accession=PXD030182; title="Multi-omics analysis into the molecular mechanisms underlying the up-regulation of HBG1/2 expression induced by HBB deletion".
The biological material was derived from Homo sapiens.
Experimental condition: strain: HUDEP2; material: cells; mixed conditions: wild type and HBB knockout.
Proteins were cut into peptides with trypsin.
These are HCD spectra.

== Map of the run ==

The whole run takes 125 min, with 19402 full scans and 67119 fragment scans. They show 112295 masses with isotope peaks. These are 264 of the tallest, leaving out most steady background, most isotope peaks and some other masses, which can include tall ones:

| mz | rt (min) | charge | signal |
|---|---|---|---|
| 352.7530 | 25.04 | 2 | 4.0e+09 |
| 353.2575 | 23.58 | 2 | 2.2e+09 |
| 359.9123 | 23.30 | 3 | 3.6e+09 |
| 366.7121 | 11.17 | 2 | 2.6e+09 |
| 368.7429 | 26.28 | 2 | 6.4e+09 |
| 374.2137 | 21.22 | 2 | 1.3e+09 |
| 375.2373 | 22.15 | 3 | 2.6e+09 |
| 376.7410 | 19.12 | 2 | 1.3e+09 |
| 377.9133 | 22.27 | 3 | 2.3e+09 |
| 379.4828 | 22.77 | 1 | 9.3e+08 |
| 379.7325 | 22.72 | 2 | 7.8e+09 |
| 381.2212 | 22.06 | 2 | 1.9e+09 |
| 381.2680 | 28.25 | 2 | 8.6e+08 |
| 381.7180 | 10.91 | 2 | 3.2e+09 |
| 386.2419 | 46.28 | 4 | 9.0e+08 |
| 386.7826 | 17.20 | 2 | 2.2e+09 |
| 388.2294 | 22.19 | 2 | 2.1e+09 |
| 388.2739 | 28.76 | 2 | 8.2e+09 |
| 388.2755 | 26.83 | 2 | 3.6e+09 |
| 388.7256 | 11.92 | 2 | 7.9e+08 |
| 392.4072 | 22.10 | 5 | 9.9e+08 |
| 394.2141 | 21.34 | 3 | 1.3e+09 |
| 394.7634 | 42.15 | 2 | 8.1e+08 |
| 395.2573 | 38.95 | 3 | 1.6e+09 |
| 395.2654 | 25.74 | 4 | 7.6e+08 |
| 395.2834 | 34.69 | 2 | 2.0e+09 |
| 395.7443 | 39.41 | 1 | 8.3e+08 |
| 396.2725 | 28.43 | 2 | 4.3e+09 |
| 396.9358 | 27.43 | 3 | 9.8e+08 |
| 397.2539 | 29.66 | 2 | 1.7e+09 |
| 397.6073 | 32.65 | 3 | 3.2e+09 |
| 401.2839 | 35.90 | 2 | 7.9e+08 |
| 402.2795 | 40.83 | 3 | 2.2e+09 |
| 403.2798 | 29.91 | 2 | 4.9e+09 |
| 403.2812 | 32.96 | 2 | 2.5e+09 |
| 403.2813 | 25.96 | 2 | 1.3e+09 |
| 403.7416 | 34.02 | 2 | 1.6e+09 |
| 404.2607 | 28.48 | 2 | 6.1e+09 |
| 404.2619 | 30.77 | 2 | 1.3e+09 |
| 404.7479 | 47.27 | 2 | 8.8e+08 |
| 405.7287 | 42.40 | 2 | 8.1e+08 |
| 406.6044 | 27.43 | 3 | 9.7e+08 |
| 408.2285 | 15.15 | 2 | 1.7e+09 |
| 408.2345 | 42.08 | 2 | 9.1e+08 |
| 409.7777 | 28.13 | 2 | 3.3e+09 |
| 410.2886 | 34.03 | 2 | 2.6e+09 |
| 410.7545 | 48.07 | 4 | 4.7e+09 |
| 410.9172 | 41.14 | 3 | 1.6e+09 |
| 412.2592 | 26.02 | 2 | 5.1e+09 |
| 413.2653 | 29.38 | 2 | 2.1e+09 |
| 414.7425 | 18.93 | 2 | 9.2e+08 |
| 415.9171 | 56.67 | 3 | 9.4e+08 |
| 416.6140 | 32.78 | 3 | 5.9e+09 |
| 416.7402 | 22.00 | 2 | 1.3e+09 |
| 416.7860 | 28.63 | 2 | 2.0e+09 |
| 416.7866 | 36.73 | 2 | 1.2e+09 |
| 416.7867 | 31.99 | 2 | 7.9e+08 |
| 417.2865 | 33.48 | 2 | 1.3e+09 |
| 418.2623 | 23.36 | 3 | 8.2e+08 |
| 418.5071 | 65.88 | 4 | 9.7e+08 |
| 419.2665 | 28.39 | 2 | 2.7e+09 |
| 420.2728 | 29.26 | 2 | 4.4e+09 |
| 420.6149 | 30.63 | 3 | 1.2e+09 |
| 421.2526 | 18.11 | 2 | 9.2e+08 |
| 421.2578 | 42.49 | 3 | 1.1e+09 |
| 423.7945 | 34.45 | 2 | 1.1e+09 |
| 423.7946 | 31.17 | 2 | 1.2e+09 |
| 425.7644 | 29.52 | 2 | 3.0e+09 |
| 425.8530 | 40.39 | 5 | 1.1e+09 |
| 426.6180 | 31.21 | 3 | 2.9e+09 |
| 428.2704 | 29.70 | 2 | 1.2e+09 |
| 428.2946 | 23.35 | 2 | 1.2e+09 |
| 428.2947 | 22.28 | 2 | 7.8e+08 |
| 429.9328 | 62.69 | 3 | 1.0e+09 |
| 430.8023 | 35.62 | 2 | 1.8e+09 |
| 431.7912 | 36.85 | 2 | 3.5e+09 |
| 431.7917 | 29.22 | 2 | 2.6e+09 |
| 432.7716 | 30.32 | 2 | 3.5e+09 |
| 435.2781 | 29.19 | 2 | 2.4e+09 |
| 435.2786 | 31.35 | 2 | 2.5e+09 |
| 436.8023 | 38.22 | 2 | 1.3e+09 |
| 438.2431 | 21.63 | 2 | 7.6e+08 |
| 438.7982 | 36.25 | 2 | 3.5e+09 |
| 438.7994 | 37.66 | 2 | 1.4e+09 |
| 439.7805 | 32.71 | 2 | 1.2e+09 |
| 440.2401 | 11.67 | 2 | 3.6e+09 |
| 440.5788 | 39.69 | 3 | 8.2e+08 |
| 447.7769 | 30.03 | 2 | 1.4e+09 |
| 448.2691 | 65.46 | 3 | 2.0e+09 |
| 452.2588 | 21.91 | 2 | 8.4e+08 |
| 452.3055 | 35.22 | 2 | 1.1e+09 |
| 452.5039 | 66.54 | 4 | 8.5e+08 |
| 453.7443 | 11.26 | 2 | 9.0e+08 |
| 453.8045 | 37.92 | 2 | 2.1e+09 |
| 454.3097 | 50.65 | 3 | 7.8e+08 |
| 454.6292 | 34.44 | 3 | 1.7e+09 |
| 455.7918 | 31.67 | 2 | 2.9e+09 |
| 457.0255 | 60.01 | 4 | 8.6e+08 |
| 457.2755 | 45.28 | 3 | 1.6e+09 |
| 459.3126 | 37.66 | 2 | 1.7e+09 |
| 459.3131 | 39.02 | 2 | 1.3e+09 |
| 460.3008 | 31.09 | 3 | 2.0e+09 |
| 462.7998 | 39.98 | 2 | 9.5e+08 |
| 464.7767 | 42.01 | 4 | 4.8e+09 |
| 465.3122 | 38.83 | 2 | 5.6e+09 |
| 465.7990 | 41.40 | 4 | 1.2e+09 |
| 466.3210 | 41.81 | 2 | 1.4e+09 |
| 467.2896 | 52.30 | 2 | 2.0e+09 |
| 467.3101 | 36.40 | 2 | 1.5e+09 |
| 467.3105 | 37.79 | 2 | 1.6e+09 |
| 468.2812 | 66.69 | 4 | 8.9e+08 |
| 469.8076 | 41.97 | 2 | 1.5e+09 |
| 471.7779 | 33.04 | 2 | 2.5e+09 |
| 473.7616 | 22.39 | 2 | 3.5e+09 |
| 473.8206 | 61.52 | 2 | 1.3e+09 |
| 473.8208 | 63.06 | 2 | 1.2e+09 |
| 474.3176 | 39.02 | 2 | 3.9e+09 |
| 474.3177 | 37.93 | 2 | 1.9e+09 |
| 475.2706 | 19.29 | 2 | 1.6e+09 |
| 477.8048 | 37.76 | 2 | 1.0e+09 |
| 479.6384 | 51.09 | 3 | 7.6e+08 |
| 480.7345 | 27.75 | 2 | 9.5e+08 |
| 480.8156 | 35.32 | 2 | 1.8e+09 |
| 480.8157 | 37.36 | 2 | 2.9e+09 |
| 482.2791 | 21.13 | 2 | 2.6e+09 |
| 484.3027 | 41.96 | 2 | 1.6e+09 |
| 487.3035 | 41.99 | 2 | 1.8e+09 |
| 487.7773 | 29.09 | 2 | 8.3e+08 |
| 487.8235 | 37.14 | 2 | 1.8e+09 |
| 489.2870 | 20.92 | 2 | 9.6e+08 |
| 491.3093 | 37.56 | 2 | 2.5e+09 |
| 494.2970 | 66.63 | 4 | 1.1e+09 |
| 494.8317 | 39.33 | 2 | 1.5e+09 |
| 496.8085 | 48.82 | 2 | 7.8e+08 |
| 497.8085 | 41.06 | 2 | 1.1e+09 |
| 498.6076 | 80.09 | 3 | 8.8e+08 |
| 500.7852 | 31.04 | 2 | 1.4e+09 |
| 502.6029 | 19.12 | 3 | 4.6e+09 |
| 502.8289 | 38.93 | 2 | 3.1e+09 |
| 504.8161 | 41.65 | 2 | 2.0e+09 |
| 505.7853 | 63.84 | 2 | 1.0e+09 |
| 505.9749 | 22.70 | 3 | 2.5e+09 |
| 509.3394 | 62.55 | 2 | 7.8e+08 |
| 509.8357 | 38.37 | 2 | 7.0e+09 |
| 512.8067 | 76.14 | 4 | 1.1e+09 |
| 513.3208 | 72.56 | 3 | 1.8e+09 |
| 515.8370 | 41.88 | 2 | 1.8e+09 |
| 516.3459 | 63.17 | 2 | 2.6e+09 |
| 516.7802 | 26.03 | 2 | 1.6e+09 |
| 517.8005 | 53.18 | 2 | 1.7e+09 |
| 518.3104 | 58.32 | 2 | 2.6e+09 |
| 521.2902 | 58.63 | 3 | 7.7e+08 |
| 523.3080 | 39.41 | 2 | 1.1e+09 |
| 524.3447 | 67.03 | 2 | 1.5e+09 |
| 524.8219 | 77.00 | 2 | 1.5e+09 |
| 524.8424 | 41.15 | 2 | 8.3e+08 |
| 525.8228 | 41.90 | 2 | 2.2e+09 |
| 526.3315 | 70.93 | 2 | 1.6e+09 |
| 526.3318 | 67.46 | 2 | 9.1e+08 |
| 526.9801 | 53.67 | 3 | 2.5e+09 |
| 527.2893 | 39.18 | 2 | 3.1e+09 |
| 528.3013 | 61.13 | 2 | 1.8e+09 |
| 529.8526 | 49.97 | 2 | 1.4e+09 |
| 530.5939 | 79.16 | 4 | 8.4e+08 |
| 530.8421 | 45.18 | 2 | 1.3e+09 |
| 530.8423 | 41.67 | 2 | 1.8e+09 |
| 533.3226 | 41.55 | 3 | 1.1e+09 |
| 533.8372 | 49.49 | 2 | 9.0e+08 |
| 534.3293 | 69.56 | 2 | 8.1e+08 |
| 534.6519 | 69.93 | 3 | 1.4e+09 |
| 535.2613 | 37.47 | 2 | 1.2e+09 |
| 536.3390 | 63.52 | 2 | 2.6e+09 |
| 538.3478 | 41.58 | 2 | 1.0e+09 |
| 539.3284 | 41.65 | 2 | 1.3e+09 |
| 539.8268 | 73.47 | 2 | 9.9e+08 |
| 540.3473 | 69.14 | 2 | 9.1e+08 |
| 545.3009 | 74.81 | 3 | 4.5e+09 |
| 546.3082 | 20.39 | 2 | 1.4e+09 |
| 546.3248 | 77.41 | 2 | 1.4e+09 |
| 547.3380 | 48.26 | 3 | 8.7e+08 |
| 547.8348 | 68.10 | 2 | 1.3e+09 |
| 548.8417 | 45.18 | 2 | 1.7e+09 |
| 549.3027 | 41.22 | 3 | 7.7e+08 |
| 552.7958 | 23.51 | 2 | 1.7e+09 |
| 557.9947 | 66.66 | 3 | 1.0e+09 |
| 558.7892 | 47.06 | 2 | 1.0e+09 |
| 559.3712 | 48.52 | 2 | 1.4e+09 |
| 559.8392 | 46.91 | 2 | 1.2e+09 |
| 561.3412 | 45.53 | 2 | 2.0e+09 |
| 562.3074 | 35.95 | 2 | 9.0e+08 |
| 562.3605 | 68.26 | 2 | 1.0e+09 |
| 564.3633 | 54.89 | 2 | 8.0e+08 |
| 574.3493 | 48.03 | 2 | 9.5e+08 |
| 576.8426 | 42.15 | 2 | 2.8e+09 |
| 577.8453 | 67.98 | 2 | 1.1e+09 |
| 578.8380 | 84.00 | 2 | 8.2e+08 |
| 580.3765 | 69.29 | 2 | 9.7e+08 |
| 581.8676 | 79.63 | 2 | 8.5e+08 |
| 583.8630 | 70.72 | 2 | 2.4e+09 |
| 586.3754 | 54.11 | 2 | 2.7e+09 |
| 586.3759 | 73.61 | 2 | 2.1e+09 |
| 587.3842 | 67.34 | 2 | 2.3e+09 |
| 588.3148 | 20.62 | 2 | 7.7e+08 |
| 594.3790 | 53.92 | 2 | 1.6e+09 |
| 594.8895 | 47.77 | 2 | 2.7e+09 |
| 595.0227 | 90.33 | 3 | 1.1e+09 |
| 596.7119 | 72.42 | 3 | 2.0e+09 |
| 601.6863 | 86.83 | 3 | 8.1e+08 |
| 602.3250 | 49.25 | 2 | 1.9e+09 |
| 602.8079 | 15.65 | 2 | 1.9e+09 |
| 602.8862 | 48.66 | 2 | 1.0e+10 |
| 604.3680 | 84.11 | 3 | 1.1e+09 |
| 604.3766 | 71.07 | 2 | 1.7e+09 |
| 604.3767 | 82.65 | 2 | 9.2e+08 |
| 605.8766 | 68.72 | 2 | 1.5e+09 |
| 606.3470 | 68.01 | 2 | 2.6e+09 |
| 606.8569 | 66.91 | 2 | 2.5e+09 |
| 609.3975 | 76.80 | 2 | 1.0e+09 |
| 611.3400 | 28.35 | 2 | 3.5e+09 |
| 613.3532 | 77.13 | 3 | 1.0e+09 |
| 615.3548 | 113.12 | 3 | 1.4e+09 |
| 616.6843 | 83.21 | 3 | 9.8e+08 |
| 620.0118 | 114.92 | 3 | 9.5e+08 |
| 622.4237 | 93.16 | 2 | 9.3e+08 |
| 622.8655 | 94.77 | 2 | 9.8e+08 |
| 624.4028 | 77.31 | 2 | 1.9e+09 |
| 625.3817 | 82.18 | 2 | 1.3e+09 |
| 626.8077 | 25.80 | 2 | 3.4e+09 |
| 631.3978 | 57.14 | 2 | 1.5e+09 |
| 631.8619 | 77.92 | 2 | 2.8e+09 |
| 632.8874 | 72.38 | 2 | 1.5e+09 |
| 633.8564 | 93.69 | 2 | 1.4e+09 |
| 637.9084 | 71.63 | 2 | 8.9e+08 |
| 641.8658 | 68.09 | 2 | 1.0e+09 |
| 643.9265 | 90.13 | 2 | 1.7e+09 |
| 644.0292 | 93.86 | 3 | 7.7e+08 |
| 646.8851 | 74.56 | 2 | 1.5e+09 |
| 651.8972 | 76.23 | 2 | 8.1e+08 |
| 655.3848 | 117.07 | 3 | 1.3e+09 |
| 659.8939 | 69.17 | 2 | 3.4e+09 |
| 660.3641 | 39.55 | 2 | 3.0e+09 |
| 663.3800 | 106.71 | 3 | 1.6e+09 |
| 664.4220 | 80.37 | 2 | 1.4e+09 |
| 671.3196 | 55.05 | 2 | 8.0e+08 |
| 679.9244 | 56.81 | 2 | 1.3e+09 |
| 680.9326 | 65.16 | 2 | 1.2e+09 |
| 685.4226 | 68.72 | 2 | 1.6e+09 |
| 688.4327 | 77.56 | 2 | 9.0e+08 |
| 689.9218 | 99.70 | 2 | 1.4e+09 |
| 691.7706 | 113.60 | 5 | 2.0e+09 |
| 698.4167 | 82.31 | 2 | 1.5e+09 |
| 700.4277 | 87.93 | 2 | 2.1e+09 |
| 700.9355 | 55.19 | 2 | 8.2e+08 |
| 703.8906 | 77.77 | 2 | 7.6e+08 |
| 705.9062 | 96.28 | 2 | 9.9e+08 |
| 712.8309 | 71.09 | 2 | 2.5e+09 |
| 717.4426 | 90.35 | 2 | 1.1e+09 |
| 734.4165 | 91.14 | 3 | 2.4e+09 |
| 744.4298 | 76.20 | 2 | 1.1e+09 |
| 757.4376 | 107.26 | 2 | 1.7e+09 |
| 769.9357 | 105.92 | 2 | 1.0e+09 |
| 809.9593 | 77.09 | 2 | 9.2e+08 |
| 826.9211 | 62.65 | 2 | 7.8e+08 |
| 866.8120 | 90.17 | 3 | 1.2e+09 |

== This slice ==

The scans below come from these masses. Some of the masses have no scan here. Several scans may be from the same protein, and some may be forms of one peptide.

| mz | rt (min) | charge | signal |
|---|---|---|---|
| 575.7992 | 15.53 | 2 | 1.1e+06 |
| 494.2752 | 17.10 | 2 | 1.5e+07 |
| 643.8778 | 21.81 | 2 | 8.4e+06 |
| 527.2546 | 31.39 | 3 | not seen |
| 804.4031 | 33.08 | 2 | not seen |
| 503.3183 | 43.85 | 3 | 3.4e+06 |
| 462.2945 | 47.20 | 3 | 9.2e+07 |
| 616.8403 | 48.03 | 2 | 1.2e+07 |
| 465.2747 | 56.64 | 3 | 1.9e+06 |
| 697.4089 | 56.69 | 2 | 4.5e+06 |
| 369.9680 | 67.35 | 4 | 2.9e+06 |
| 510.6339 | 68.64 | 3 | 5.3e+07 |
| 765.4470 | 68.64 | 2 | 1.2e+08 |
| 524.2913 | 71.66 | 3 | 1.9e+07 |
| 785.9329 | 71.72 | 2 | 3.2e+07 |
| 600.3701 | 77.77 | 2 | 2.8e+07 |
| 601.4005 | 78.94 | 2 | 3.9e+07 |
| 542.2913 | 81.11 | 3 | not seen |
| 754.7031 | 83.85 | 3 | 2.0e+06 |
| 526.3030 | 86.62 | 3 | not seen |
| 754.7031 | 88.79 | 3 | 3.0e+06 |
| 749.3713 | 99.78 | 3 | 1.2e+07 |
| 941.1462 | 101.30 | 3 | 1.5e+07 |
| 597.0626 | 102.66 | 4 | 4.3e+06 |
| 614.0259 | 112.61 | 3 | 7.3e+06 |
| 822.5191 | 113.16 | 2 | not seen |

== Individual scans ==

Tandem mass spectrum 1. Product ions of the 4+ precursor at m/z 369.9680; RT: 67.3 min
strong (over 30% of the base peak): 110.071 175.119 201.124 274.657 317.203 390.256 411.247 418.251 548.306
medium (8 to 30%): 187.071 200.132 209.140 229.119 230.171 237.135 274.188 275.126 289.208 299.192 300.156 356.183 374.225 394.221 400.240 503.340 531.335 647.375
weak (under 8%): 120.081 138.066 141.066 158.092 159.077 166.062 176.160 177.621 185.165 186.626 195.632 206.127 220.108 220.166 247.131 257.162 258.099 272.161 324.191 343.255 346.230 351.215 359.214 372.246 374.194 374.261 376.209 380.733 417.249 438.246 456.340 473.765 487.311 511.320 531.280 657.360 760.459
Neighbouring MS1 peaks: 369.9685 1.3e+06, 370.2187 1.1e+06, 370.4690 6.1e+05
Assignment: (tmt)-STLADLVHHVR
Certainty: confident
Alternatives: none found
Fragment matches: 110.071 imm(H), 158.092 y1-NH3, 159.077 AD-CO internal, 175.119 y1, 187.071 AD internal, 201.124 DL-CO internal, 206.127 y3++, 209.140 VH-CO internal, 229.119 DL internal, 230.171 tag ion, 237.135 VH internal, 247.131 HH-CO internal, 257.162 y2-NH3, 274.188 y2, 274.657 y4++, 275.126 HH internal, 289.208 a1, 300.156 LAD internal, 317.203 b1, 324.191 y5++, 374.194 VHH internal, 380.733 y6++, 390.256 a2, 394.221 y3-NH3, 400.240 b2-H2O, 411.247 y3, 418.251 b2, 438.246 y7++, 473.765 y8++, 503.340 a3, 531.280 y4-NH3, 531.335 b3, 548.306 y4, 647.375 y5, 760.459 y6

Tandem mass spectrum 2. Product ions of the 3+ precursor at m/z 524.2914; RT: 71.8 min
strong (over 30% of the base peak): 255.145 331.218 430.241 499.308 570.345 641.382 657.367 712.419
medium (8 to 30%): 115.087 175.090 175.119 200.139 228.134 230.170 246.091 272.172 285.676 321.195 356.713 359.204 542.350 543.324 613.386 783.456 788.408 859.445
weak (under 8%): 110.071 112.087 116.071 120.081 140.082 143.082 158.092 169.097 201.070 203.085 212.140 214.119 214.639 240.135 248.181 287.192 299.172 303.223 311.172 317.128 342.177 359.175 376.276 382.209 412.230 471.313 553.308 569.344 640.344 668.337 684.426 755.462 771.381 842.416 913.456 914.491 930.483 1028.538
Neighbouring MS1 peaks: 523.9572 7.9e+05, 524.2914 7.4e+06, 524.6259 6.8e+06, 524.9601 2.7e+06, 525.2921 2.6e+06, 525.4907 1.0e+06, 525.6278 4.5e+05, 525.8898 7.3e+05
Assignment: (tmt)-TPAAAAAMNLASPR
Certainty: confident
Alternatives: none found
Fragment matches: 112.087 imm(R-NH3), 115.087 AA-CO internal, 143.082 AA internal, 158.092 y1-NH3, 169.097 PA internal, 175.090 AM-CO internal, 175.119 y1, 200.139 NL-CO internal, 203.085 AM internal, 214.119 AAA internal, 228.134 NL internal, 230.170 tag ion, 240.135 PAA internal, 246.091 MN internal, 255.145 y2-NH3, 272.172 y2, 299.172 NLA internal, 303.223 a1, 311.172 PAAA internal, 317.128 AMN internal, 331.218 b1, 342.177 y3-NH3, 359.175 MNL internal, 359.204 y3, 382.209 PAAAA internal, 412.230 y4-H2O, 430.241 y4, 471.313 a3, 499.308 b3, 542.350 a4, 543.324 y5, 570.345 b4, 613.386 a5, 640.344 y6-NH3, 641.382 b5, 657.367 y6, 684.426 a6, 712.419 b6, 755.462 a7, 771.381 y7-NH3, 783.456 b7, 788.408 y7, 842.416 y8-NH3, 859.445 y8, 913.456 y9-NH3, 914.491 b8, 930.483 y9, 1028.538 b9

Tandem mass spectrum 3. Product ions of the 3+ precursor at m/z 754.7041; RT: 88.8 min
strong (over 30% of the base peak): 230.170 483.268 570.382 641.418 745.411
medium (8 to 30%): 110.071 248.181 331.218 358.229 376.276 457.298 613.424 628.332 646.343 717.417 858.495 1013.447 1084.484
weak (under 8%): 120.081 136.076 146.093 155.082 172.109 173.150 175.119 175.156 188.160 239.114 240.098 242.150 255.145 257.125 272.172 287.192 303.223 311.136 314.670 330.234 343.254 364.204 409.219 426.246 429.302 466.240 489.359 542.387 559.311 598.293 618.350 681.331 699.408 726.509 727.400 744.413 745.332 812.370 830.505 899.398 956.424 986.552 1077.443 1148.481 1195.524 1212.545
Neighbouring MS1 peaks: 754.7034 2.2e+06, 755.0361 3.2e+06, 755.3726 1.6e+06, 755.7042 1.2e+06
Assignment: (tmt)-TPMSVLQQAGGSMM(ox)DGPGPR
Certainty: fairly confident
Alternatives: (tmt)-TPMSVLQQAGGSM(ox)MDGPGPR (doubtful)
Too few site-determining ions to place the modification firmly.
Fragment matches, assuming the first: 175.119 y1, 230.170 tag ion, 255.145 y2-NH3, 257.125 QAG internal, 272.172 y2, 303.223 a1, 331.218 b1, 409.219 y4-NH3, 426.246 y4, 466.240 y5-NH3, 483.268 y5, 559.311 b3, 598.293 y6, 618.350 a4, 628.332 b4-H2O, 646.343 b4, 681.331 y7-CH4SO, 717.417 a5, 727.400 b5-H2O, 745.332 y7, 745.411 b5, 812.370 y8-CH4SO, 830.505 a6, 858.495 b6, 899.398 y9-CH4SO, 956.424 y10-CH4SO, 986.552 b7, 1013.447 y11-CH4SO, 1077.443 y11, 1084.484 y12-CH4SO, 1148.481 y12, 1212.545 y13-CH4SO

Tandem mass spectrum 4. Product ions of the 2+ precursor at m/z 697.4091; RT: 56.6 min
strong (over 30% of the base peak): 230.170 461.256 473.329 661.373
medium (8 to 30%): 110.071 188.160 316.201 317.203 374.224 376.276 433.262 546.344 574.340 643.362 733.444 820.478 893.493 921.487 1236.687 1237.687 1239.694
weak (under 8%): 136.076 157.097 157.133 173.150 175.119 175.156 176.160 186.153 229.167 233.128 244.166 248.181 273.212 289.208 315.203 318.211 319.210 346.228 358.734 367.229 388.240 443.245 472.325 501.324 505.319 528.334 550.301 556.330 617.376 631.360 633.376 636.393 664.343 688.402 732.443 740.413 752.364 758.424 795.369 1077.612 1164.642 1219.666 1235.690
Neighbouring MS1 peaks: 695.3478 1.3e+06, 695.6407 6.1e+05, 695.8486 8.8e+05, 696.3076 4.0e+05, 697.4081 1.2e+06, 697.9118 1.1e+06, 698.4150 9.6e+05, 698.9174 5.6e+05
Assignment: (tmt)-SGSISPYPK(tmt)
Certainty: confident
Alternatives: none found
Fragment matches: 136.076 imm(Y), 230.170 tag ion, 289.208 a1, 317.203 b1, 346.228 a2, 367.229 y4++, 374.224 b2, 376.276 y1, 433.262 a3, 443.245 b3-H2O, 461.256 b3, 473.329 y2, 546.344 a4, 556.330 b4-H2O, 574.340 b4, 633.376 a5, 636.393 y3, 643.362 b5-H2O, 661.373 b5, 688.402 p-H2O++, 733.444 y4, 740.413 b6-H2O, 758.424 b6, 820.478 y5, 893.493 a7, 921.487 b7, 1077.612 y8

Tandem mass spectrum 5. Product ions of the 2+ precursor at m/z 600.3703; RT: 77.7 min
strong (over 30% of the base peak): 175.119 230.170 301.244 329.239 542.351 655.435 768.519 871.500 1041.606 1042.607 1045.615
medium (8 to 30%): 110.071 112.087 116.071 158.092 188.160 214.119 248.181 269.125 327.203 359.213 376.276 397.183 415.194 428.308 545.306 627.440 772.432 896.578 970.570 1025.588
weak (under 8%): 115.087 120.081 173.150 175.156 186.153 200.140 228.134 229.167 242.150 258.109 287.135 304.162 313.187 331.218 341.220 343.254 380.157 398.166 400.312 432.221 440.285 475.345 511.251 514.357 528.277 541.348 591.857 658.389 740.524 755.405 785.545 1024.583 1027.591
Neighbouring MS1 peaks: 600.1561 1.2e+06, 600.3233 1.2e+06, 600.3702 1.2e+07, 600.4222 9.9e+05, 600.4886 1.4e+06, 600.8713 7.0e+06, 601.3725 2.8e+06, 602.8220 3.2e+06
Assignment: (tmt)-VVNLLQER
Certainty: confident
Alternatives: none found
Fragment matches: 112.087 imm(R-NH3), 158.092 y1-NH3, 175.119 y1, 200.140 NL-CO internal, 214.119 VN internal, 228.134 NL internal, 230.170 tag ion, 242.150 LQ internal, 258.109 QE internal, 287.135 y2-NH3, 301.244 a1, 304.162 y2, 327.203 VNL internal, 329.239 b1, 341.220 NLL internal, 400.312 a2, 415.194 y3-NH3, 428.308 b2, 432.221 y3, 440.285 VNLL internal, 514.357 a3, 528.277 y4-NH3, 542.351 b3, 545.306 y4, 591.857 p-NH3++, 627.440 a4, 655.435 b4, 658.389 y5, 740.524 a5, 755.405 y6-NH3, 768.519 b5, 772.432 y6, 871.500 y7, 896.578 b6

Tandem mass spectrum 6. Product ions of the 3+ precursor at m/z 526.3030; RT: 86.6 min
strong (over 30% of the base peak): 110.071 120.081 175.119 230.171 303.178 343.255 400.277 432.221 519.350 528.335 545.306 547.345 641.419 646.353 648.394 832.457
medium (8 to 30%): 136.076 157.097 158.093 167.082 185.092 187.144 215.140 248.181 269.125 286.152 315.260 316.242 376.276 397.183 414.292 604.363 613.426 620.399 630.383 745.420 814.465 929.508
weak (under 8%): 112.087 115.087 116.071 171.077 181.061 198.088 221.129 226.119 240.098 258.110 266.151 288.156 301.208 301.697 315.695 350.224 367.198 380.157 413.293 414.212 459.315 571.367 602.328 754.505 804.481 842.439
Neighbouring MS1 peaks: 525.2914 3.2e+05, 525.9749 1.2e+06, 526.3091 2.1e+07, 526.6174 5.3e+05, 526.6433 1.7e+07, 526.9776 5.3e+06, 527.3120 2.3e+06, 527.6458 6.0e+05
Assignment: (tmt)-LGFTPSVTIEQR
Certainty: confident
Alternatives: none found
Fragment matches: 112.087 imm(R-NH3), 120.081 imm(F), 157.097 PS-CO internal, 158.093 y1-NH3, 167.082 PS-H2O internal, 175.119 y1, 185.092 PS internal, 187.144 TI-CO internal, 215.140 TI internal, 230.171 tag ion, 240.098 EQ-H2O internal, 258.110 EQ internal, 286.152 y2-NH3, 288.156 SVT internal, 303.178 y2, 315.260 a1, 343.255 b1, 400.277 b2, 414.212 y3-H2O, 432.221 y3, 519.350 a3, 545.306 y4, 547.345 b3, 620.399 a4, 630.383 b4-H2O, 646.353 y5, 648.394 b4, 745.420 y6, 814.465 b6-H2O, 832.457 y7, 929.508 y8

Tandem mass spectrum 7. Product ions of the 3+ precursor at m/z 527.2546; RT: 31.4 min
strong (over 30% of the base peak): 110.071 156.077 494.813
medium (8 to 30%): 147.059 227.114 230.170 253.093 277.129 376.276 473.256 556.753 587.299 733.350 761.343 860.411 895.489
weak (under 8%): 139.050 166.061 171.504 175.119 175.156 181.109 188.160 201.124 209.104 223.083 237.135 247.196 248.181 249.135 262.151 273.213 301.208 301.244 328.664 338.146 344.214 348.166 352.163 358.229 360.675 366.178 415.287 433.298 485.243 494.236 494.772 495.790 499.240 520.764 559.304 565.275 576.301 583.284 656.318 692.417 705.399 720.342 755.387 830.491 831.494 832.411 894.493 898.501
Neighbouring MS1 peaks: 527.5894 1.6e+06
Assignment: [+229.1629]-QDNC[+71.0371]VHDLQAH
Certainty: fairly confident
Alternatives: none found
Fragment matches: 110.071 imm(H), 156.077 y1, 209.104 y2-H2O, 227.114 y2, 230.170 tag ion, 237.135 VH internal, 253.093 HD internal, 338.146 y3-NH3, 352.163 y6-NH3++, 358.229 b1, 360.675 y6++, 366.178 HDL internal, 473.256 b2, 494.236 HDLQ internal, 499.240 b6++, 556.753 b7++, 559.304 a3, 565.275 y5-H2O, 583.284 y5, 587.299 b3, 720.342 y6, 733.350 a4, 761.343 b4, 860.411 b5

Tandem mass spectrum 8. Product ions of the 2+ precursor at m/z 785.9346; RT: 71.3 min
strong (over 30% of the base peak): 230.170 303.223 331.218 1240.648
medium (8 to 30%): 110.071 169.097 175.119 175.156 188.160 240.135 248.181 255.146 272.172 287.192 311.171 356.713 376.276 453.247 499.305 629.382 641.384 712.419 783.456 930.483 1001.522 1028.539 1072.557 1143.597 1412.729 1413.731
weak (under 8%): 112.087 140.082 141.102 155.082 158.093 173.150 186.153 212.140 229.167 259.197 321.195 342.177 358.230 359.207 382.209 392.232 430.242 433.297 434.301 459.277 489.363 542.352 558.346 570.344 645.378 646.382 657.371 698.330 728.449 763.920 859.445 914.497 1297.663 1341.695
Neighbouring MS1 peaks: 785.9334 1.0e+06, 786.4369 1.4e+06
The same neutral mass as scan 2, at another charge and at about the same time. Shared peaks include scan 2's b9, y1, y2, y3, y4, y6, y8 and y9.
Assignment: (tmt)-TPAAAAAMNLASPR
Certainty: confident
Alternatives: none found
Fragment matches: 112.087 imm(R-NH3), 141.102 PA-CO internal, 158.093 y1-NH3, 169.097 PA internal, 175.119 y1, 230.170 tag ion, 240.135 PAA internal, 255.146 y2-NH3, 272.172 y2, 303.223 a1, 311.171 PAAA internal, 331.218 b1, 342.177 y3-NH3, 359.207 y3, 382.209 PAAAA internal, 430.242 y4, 453.247 PAAAAA internal, 499.305 b3, 542.352 a4, 570.344 b4, 641.384 b5, 657.371 y6, 712.419 b6, 783.456 b7, 859.445 y8, 914.497 b8, 930.483 y9, 1001.522 y10, 1028.539 b9, 1072.557 y11, 1143.597 y12, 1240.648 y13

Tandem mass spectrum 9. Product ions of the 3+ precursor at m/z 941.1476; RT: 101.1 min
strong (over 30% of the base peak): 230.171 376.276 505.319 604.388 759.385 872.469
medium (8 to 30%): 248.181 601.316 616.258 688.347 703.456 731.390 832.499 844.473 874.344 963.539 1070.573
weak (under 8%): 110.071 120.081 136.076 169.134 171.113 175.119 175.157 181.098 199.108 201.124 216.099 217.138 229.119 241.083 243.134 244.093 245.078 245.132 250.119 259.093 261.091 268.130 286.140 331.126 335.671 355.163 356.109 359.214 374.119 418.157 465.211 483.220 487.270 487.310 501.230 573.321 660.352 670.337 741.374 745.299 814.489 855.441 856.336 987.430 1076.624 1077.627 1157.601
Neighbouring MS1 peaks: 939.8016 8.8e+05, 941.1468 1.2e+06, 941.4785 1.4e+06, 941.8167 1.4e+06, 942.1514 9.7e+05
Assignment: (tmt)-EQNSALPTSSQDEELMEVVEK(tmt)
Certainty: confident
Alternatives: none found
Fragment matches: 171.113 PT-CO internal, 181.098 PT-H2O internal, 199.108 PT internal, 201.124 EV-CO internal, 216.099 SQ internal, 217.138 LM-CO internal, 229.119 EV internal, 230.171 tag ion, 241.083 EE-H2O internal, 243.134 EL internal, 244.093 QD internal, 245.078 DE internal, 245.132 LM internal, 259.093 EE internal, 261.091 ME internal, 268.130 PTS-H2O internal, 286.140 PTS internal, 331.126 SQD internal, 356.109 DEE-H2O internal, 359.214 b1, 374.119 DEE internal, 376.276 y1, 418.157 SSQD internal, 487.270 b2, 487.310 y2-H2O, 501.230 PTSSQ internal, 505.319 y2, 573.321 a3, 601.316 b3, 604.388 y3, 616.258 PTSSQD internal, 660.352 a4, 670.337 b4-H2O, 688.347 b4, 703.456 y4, 731.390 a5, 741.374 b5-H2O, 759.385 b5, 814.489 y5-H2O, 832.499 y5, 844.473 a6, 855.441 b6-NH3, 872.469 b6, 963.539 y6, 1070.573 b8, 1076.624 y7, 1077.627 y7 13C, 1157.601 b9

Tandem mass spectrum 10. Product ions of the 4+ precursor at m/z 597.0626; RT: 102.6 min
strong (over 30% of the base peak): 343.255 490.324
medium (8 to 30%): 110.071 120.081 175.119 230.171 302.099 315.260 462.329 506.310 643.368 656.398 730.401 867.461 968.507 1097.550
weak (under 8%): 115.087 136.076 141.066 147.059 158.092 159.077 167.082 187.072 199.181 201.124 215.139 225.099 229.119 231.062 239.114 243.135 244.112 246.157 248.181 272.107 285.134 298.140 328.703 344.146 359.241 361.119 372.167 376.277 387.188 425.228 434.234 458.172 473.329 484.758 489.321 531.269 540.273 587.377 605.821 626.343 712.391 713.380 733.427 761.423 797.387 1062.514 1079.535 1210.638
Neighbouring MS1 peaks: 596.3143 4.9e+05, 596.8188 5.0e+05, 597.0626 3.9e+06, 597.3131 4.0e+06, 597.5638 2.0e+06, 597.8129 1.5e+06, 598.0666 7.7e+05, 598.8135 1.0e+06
Assignment: [+229.1629]-LFPC[+71.0371]ADDLLETHSHFLAR
Certainty: fairly confident
Alternatives: none found
Fragment matches: 110.071 imm(H), 120.081 imm(F), 158.092 y1-NH3, 159.077 AD-CO internal, 175.119 y1, 187.072 AD internal, 201.124 DL-CO internal, 215.139 LE-CO internal, 225.099 HS internal, 229.119 DL internal, 230.171 tag ion, 231.062 DD internal, 239.114 TH internal, 243.135 LE internal, 244.112 PC[+71.0371]-CO internal, 246.157 y2, 272.107 PC[+71.0371] internal, 285.134 HF internal, 302.099 ADD internal, 315.260 a1, 343.255 b1, 344.146 DDL internal, 359.241 y3, 361.119 C[+71.0371]AD internal, 372.167 SHF internal, 425.228 y7-H2O++, 434.234 y7++, 458.172 PC[+71.0371]AD internal, 462.329 a2, 484.758 y8++, 490.324 b2, 506.310 y4, 540.273 y9-H2O++, 587.377 b3, 605.821 y10++, 626.343 y5-NH3, 643.368 y5, 712.391 y6-H2O, 713.380 y6-NH3, 730.401 y6, 733.427 a4, 761.423 b4, 867.461 y7, 968.507 y8, 1062.514 b7, 1079.535 y9-H2O, 1097.550 y9, 1210.638 y10

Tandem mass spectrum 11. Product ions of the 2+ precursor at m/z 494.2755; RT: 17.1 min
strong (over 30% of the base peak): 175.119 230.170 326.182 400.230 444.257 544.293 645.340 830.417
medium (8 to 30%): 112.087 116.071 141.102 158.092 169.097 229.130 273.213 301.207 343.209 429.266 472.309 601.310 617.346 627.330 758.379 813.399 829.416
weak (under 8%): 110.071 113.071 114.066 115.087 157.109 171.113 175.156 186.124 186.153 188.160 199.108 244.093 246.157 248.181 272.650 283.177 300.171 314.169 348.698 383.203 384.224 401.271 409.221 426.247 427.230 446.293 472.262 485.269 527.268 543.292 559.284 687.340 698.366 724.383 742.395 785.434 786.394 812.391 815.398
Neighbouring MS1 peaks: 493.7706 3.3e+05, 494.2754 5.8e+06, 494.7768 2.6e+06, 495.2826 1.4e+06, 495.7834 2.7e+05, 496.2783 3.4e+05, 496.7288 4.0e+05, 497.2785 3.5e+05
Assignment: (tmt)-AQDTPAR
Certainty: confident
Alternatives: none found
Fragment matches: 112.087 imm(R-NH3), 141.102 PA-CO internal, 157.109 y1-H2O, 158.092 y1-NH3, 169.097 PA internal, 171.113 TP-CO internal, 175.119 y1, 199.108 TP internal, 229.130 y2-NH3, 230.170 tag ion, 244.093 QD internal, 246.157 y2, 273.213 a1, 301.207 b1, 326.182 y3-NH3, 343.209 y3, 401.271 a2, 426.247 y4-H2O, 427.230 y4-NH3, 429.266 b2, 444.257 y4, 485.269 p-H2O++, 527.268 b3-NH3, 544.293 b3, 559.284 y5, 617.346 a4, 627.330 b4-H2O, 645.340 b4, 687.340 y6, 724.383 b5-H2O, 742.395 b5

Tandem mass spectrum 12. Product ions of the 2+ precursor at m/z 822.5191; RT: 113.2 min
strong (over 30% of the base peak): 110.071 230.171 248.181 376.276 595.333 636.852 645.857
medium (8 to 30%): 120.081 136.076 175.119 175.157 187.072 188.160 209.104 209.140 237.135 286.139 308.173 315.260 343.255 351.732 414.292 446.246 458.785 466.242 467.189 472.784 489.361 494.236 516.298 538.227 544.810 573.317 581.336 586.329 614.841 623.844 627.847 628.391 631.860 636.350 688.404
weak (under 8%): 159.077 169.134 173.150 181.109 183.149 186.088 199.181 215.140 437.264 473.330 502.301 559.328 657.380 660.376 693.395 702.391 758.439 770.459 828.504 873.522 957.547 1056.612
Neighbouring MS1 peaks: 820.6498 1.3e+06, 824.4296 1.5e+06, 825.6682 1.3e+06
Assignment: (tmt)-LAVDLSEVVIK(tmt)
Certainty: fairly confident
Alternatives: none found
Fragment matches: 230.171 tag ion, 315.260 a1, 343.255 b1, 376.276 y1, 414.292 b2, 489.361 y2, 628.391 b4, 828.504 b6, 957.547 b7, 1056.612 b8

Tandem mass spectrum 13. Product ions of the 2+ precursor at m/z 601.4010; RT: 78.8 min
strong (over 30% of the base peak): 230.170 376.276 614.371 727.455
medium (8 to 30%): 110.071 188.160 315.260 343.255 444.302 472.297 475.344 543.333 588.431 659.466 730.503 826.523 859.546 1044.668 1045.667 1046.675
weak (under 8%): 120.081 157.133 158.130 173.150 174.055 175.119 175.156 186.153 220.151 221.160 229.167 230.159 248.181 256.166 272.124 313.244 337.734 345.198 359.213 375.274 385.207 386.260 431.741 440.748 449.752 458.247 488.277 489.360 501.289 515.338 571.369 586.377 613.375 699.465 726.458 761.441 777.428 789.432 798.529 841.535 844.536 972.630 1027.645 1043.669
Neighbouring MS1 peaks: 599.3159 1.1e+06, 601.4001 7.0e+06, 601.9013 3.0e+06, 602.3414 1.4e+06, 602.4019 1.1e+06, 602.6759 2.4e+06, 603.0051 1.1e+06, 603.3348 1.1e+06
Assignment: (tmt)-LEAALVK(tmt)
Certainty: confident
Alternatives: none found
Fragment matches: 230.170 tag ion, 256.166 AAL internal, 272.124 EAA internal, 315.260 a1, 343.255 b1, 376.276 y1, 385.207 EAAL internal, 444.302 a2, 472.297 b2, 475.344 y2, 515.338 a3, 543.333 b3, 586.377 a4, 588.431 y3, 614.371 b4, 659.466 y4, 699.465 a5, 727.455 b5, 730.503 y5, 798.529 a6, 826.523 b6, 841.535 y6-H2O, 859.546 y6

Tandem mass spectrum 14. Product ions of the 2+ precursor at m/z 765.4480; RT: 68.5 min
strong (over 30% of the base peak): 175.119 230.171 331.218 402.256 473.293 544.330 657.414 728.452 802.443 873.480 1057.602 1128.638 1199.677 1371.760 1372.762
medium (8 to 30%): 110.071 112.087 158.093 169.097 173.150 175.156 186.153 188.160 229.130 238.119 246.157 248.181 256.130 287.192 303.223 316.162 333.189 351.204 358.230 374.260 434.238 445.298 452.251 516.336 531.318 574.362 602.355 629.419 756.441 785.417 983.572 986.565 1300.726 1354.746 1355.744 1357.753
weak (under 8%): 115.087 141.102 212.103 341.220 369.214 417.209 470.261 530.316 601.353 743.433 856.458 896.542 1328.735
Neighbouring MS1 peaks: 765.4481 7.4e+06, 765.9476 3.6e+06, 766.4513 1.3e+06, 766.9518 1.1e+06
Assignment: (tmt)-TAAALAPASLTSAR
Certainty: confident
Alternatives: none found
Fragment matches: 112.087 imm(R-NH3), 141.102 AP-CO internal, 158.093 y1-NH3, 169.097 AP internal, 175.119 y1, 229.130 y2-NH3, 230.171 tag ion, 238.119 PAS-H2O internal, 246.157 y2, 256.130 PAS internal, 303.223 a1, 316.162 y3-NH3, 331.218 b1, 333.189 y3, 369.214 PASL internal, 374.260 a2, 402.256 b2, 417.209 y4-NH3, 434.238 y4, 445.298 a3, 470.261 PASLT internal, 473.293 b3, 516.336 a4, 544.330 b4, 629.419 a5, 657.414 b5, 728.452 b6, 756.441 p-H2O++, 785.417 y8-NH3, 802.443 y8, 856.458 y9-NH3, 873.480 y9, 896.542 b8, 983.572 b9, 986.565 y10, 1057.602 y11, 1128.638 y12, 1199.677 y13

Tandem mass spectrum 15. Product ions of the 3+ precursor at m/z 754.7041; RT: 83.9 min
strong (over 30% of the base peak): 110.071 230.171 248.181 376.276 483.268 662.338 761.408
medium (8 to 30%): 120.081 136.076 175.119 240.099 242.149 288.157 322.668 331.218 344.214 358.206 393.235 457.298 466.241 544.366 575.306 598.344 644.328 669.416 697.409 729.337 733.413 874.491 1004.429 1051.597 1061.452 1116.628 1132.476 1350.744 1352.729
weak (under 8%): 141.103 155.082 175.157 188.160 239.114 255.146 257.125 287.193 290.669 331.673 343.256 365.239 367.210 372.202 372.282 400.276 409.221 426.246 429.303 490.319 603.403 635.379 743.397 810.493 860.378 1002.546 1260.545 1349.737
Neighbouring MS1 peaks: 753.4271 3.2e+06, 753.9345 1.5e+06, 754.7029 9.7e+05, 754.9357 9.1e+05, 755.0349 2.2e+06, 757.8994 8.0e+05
Same precursor as scan 3, but 5 min earlier. A modification may sit on another residue here, which would move the fragments between the two sites. Shared peaks include that scan's b1, y1, y4 and y5.
Assignment: (tmt)-TPM(ox)SVLQQAGGSMMDGPGPR
Certainty: confident
Alternatives: none found
Fragment matches: 175.119 y1, 230.171 tag ion, 255.146 y2-NH3, 257.125 QAG internal, 331.218 b1, 400.276 a2, 409.221 y4-NH3, 426.246 y4, 466.241 y5-NH3, 483.268 y5, 575.306 b3, 598.344 b4-CH4SO, 644.328 b4-H2O, 662.338 b4, 697.409 b5-CH4SO, 729.337 y7, 733.413 a5, 743.397 b5-H2O, 761.408 b5, 810.493 b6-CH4SO, 860.378 y8, 874.491 b6, 1002.546 b7, 1004.429 y10, 1061.452 y11, 1260.545 y13

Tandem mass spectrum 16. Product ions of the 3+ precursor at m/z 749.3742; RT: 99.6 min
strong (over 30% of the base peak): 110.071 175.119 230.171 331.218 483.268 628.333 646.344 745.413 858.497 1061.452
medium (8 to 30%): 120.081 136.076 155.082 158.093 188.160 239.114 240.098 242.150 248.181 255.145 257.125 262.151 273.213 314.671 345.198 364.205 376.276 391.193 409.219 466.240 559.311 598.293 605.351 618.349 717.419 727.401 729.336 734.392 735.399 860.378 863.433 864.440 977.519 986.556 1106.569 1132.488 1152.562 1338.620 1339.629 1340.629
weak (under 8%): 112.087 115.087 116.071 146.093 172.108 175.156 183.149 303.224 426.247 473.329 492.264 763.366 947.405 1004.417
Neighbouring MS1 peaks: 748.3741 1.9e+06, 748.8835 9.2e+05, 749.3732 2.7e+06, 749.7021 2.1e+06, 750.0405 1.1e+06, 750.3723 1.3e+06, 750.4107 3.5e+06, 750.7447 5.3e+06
Relative to scan 3, this peptide measures about 15.99 Da lighter. Recurring here: that scan's b4, b5, b6, b7, y1, y4, y5 and y6. Moved by the same mass: scan 3's y7 to 729.336, y11 to 1061.452, y12 to 1132.488.
Assignment: (tmt)-TPMSVLQQAGGSMMDGPGPR
Certainty: fairly confident
Alternatives: none found
Fragment matches: 112.087 imm(R-NH3), 155.082 GP internal, 158.093 y1-NH3, 175.119 y1, 230.171 tag ion, 242.150 LQ internal, 255.145 y2-NH3, 257.125 QQ internal, 303.224 a1, 331.218 b1, 409.219 y4-NH3, 426.247 y4, 466.240 y5-NH3, 483.268 y5, 559.311 b3, 598.293 y6, 618.349 a4, 628.333 b4-H2O, 646.344 b4, 717.419 a5, 727.401 b5-H2O, 729.336 y7, 745.413 b5, 858.497 b6, 860.378 y8, 947.405 y9, 986.556 b7, 1061.452 y11, 1132.488 y12
Probably mixed in: (tmt)-DFLEELEESR, 2+, precursor 748.38. Ions: 262.151 y2, 391.193 y3, 492.264 b2, 605.351 b3, 734.392 b4, 863.433 b5

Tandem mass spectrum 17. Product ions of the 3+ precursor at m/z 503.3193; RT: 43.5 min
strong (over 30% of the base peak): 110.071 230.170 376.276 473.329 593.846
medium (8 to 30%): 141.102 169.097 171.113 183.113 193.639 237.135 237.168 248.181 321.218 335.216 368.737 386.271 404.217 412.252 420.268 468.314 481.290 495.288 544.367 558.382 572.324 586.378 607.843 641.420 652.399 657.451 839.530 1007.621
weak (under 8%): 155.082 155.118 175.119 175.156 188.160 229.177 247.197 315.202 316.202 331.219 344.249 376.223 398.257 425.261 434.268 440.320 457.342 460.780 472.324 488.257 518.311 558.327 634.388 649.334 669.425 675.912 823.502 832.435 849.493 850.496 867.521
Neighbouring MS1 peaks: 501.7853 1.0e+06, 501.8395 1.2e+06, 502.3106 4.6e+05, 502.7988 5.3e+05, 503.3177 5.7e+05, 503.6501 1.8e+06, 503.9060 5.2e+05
Assignment: (tmt)-RVPSPTPAPK(tmt)
Certainty: confident
Alternatives: none found
Fragment matches: 193.639 b1++, 230.170 tag ion, 237.168 y2++, 335.216 b4++, 376.276 y1, 386.271 b1, 425.261 b6-H2O++, 434.268 b6++, 457.342 a2, 468.314 b2-NH3, 473.329 y2, 518.311 b8++, 544.367 y3, 558.327 b9-NH3++, 641.420 y4, 652.399 b4-NH3, 669.425 b4, 839.530 a6, 850.496 b6-NH3, 867.521 b6

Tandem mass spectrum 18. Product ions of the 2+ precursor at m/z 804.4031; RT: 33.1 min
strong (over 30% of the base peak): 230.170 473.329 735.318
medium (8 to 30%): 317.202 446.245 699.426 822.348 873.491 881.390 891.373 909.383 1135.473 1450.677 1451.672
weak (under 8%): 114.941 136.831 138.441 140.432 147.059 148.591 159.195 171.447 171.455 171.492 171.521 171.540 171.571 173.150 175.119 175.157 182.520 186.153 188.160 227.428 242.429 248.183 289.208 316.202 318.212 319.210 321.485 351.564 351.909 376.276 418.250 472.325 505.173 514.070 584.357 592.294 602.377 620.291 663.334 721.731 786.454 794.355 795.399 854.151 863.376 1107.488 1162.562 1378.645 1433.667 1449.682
Assignment: [+229.1629]-SEC[+71.0371]DSSPEPK[+229.1629]
Certainty: fairly confident
Alternatives: none found
Fragment matches: 230.170 tag ion, 289.208 a1, 317.202 b1, 376.276 y1, 418.250 a2, 446.245 b2, 473.329 y2, 584.357 y3-H2O, 592.294 a3, 602.377 y3, 620.291 b3, 699.426 y4, 735.318 b4, 786.454 y5, 794.355 a5, 795.399 p-H2O++, 822.348 b5, 873.491 y6, 881.390 a6, 891.373 b6-H2O, 909.383 b6, 1107.488 a8, 1135.473 b8, 1162.562 y8

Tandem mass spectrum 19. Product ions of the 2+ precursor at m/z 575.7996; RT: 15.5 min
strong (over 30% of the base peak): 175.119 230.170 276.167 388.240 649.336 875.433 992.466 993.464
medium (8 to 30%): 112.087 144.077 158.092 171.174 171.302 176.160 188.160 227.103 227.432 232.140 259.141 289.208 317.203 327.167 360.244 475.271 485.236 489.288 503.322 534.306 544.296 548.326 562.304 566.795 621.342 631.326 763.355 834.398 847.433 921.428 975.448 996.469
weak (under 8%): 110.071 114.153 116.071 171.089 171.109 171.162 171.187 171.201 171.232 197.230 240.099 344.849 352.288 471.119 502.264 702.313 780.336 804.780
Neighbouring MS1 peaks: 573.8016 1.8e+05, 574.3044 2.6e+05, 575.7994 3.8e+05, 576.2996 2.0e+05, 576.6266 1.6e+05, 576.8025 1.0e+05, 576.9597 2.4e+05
Assignment: (tmt)-SASSSPETR
Certainty: confident
Alternatives: none found
Fragment matches: 112.087 imm(R-NH3), 158.092 y1-NH3, 175.119 y1, 227.103 PE internal, 230.170 tag ion, 259.141 y2-NH3, 276.167 y2, 289.208 a1, 317.203 b1, 360.244 a2, 388.240 b2, 475.271 b3, 485.236 y4-NH3, 502.264 y4, 534.306 a4, 544.296 b4-H2O, 562.304 b4, 566.795 p-H2O++, 621.342 a5, 631.326 b5-H2O, 649.336 b5, 763.355 y7, 834.398 y8, 847.433 a7, 875.433 b7

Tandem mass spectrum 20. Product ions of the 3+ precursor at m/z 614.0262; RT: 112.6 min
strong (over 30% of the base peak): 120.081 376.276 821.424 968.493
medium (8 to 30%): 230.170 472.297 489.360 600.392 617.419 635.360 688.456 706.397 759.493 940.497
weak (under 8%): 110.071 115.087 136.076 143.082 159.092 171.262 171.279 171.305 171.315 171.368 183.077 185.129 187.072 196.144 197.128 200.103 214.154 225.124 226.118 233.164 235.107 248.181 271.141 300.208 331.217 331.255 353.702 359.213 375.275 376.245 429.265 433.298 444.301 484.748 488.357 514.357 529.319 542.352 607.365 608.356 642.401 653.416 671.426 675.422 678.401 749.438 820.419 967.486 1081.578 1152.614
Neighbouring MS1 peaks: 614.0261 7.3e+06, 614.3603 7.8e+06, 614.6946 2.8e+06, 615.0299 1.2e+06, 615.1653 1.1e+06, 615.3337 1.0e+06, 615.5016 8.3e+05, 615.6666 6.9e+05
Assignment: (tmt)-ELYADFIAAQIK(tmt)
Certainty: confident
Alternatives: none found
Fragment matches: 115.087 AA-CO internal, 120.081 imm(F), 136.076 imm(Y), 143.082 AA internal, 185.129 IA internal, 187.072 AD internal, 200.103 AQ internal, 230.170 tag ion, 235.107 YA internal, 271.141 AAQ internal, 331.217 a1, 359.213 b1, 376.276 y1, 444.301 a2, 472.297 b2, 489.360 y2, 600.392 y3-NH3, 607.365 a3, 608.356 p-NH3+++, 617.419 y3, 635.360 b3, 671.426 y4-NH3, 678.401 a4, 688.456 y4, 706.397 b4, 759.493 y5, 821.424 b5, 940.497 a6, 968.493 b6, 1081.578 b7, 1152.614 b8

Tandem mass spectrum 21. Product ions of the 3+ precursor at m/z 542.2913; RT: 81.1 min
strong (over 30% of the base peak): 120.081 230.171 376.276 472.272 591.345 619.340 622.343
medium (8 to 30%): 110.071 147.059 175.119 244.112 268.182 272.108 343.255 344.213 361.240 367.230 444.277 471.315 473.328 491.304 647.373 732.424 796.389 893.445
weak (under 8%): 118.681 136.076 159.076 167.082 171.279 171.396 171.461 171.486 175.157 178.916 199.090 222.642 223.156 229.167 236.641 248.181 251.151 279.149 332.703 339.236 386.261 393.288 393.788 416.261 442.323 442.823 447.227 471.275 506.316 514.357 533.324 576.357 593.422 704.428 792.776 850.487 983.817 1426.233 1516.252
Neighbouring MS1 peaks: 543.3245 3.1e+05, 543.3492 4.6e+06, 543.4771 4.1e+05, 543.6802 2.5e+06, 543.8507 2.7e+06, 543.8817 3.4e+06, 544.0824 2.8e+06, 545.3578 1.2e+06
Assignment: [+229.1629]-NQFIPC[+71.0371]MDK[+229.1629]
Certainty: fairly confident
Alternatives: none found
Fragment matches: 120.081 imm(F), 230.171 tag ion, 244.112 PC[+71.0371]-CO internal, 272.108 PC[+71.0371] internal, 344.213 b1, 376.276 y1, 444.277 a2, 447.227 y5++, 472.272 b2, 491.304 y2, 591.345 a3, 619.340 b3, 622.343 y3, 704.428 a4, 732.424 b4, 796.389 y4, 893.445 y5

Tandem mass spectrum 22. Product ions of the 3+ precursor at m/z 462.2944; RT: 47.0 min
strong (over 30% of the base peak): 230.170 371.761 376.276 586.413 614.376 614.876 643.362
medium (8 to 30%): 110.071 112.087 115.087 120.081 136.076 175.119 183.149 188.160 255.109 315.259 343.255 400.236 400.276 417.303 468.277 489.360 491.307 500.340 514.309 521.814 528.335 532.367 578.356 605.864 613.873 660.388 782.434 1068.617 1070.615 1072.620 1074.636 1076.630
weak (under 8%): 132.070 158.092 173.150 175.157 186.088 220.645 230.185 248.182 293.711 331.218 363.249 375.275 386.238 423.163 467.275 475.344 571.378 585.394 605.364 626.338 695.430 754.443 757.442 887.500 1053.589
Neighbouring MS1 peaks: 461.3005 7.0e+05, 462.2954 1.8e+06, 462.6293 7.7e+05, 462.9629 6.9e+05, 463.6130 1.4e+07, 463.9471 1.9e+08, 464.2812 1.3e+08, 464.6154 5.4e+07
Assignment: (tmt)-LGQDRPIK(tmt)
Certainty: confident
Alternatives: none found
Fragment matches: 112.087 imm(R-NH3), 230.170 tag ion, 293.711 y3++, 315.259 a1, 343.255 b1, 363.249 y4-NH3++, 371.761 y4++, 376.276 y1, 400.236 b5++, 400.276 b2, 489.360 y2, 500.340 a3, 521.814 y7++, 528.335 b3, 586.413 y3, 626.338 b4-NH3, 643.362 b4, 782.434 b5-NH3

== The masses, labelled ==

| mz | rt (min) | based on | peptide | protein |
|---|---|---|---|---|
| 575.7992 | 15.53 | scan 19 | (tmt)-SASSSPETR | SRRM2 |
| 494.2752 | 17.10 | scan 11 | (tmt)-AQDTPAR | TRRAP |
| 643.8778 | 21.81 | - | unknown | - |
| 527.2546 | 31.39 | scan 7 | [+229.1629]-QDNC[+71.0371]VHDLQAH | TBL1XR1 |
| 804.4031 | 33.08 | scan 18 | [+229.1629]-SEC[+71.0371]DSSPEPK[+229.1629] | SRRM2 |
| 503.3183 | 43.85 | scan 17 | (tmt)-RVPSPTPAPK(tmt) | SRRM2 |
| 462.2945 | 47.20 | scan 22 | (tmt)-LGQDRPIK(tmt) | TBL1XR1 |
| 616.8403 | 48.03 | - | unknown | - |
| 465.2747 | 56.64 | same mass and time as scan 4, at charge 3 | (tmt)-SGSISPYPK(tmt) | SRRM2 |
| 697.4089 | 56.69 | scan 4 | (tmt)-SGSISPYPK(tmt) | SRRM2 |
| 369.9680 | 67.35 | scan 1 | (tmt)-STLADLVHHVR | TRRAP |
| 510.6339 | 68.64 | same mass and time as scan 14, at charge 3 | (tmt)-TAAALAPASLTSAR | SRRM2 |
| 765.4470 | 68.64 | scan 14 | (tmt)-TAAALAPASLTSAR | SRRM2 |
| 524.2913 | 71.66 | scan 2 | (tmt)-TPAAAAAMNLASPR | SRRM2 |
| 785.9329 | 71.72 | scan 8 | (tmt)-TPAAAAAMNLASPR | SRRM2 |
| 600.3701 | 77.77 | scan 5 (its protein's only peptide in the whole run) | (tmt)-VVNLLQER | SEC24A (rests on one peptide) |
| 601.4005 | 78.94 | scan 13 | (tmt)-LEAALVK(tmt) | SRRM2 |
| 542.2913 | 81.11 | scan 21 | [+229.1629]-NQFIPC[+71.0371]MDK[+229.1629] | TRRAP |
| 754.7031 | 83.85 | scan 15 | (tmt)-TPM(ox)SVLQQAGGSMMDGPGPR | SRRM2 |
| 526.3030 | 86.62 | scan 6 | (tmt)-LGFTPSVTIEQR | TRRAP |
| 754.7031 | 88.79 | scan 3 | (tmt)-TPMSVLQQAGGSMM(ox)DGPGPR (site uncertain) | SRRM2 |
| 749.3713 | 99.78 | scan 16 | (tmt)-TPMSVLQQAGGSMMDGPGPR | SRRM2 |
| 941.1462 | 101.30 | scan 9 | (tmt)-EQNSALPTSSQDEELMEVVEK(tmt) | SRRM2 |
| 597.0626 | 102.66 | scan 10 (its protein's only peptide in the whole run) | [+229.1629]-LFPC[+71.0371]ADDLLETHSHFLAR | ARHGEF18 (rests on one peptide) |
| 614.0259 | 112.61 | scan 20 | (tmt)-ELYADFIAAQIK(tmt) | TRRAP |
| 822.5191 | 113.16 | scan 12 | (tmt)-LAVDLSEVVIK(tmt) | TRRAP |

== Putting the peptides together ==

- Scans 1, 6, 11, 12, 20 and 21: 6 peptides of Transformation/transcription domain-associated protein (TRRAP, Q9Y4A5). These scans cover residues 275-286, 345-353, 377-387, 1009-1015, 1992-2003 and 2005-2015 of its 3859 residues.
- Scans 2, 3, 4, 8, 9, 13, 14, 15, 16, 17, 18 and 19: 9 peptides of Serine/arginine repetitive matrix protein 2 (SRRM2, Q9UQ35). These scans cover residues 45-51, 990-998, 1224-1244, 1478-1487, 1709-1717, 2144-2163, 2261-2274, 2357-2370 and 2578-2587 of its 2752 residues.
- Scans 7 and 22: 2 peptides of F-box-like/WD repeat-containing protein TBL1XR1 (TBL1XR1, Q9BZK7). These scans cover residues 336-343 and 380-390 of its 514 residues.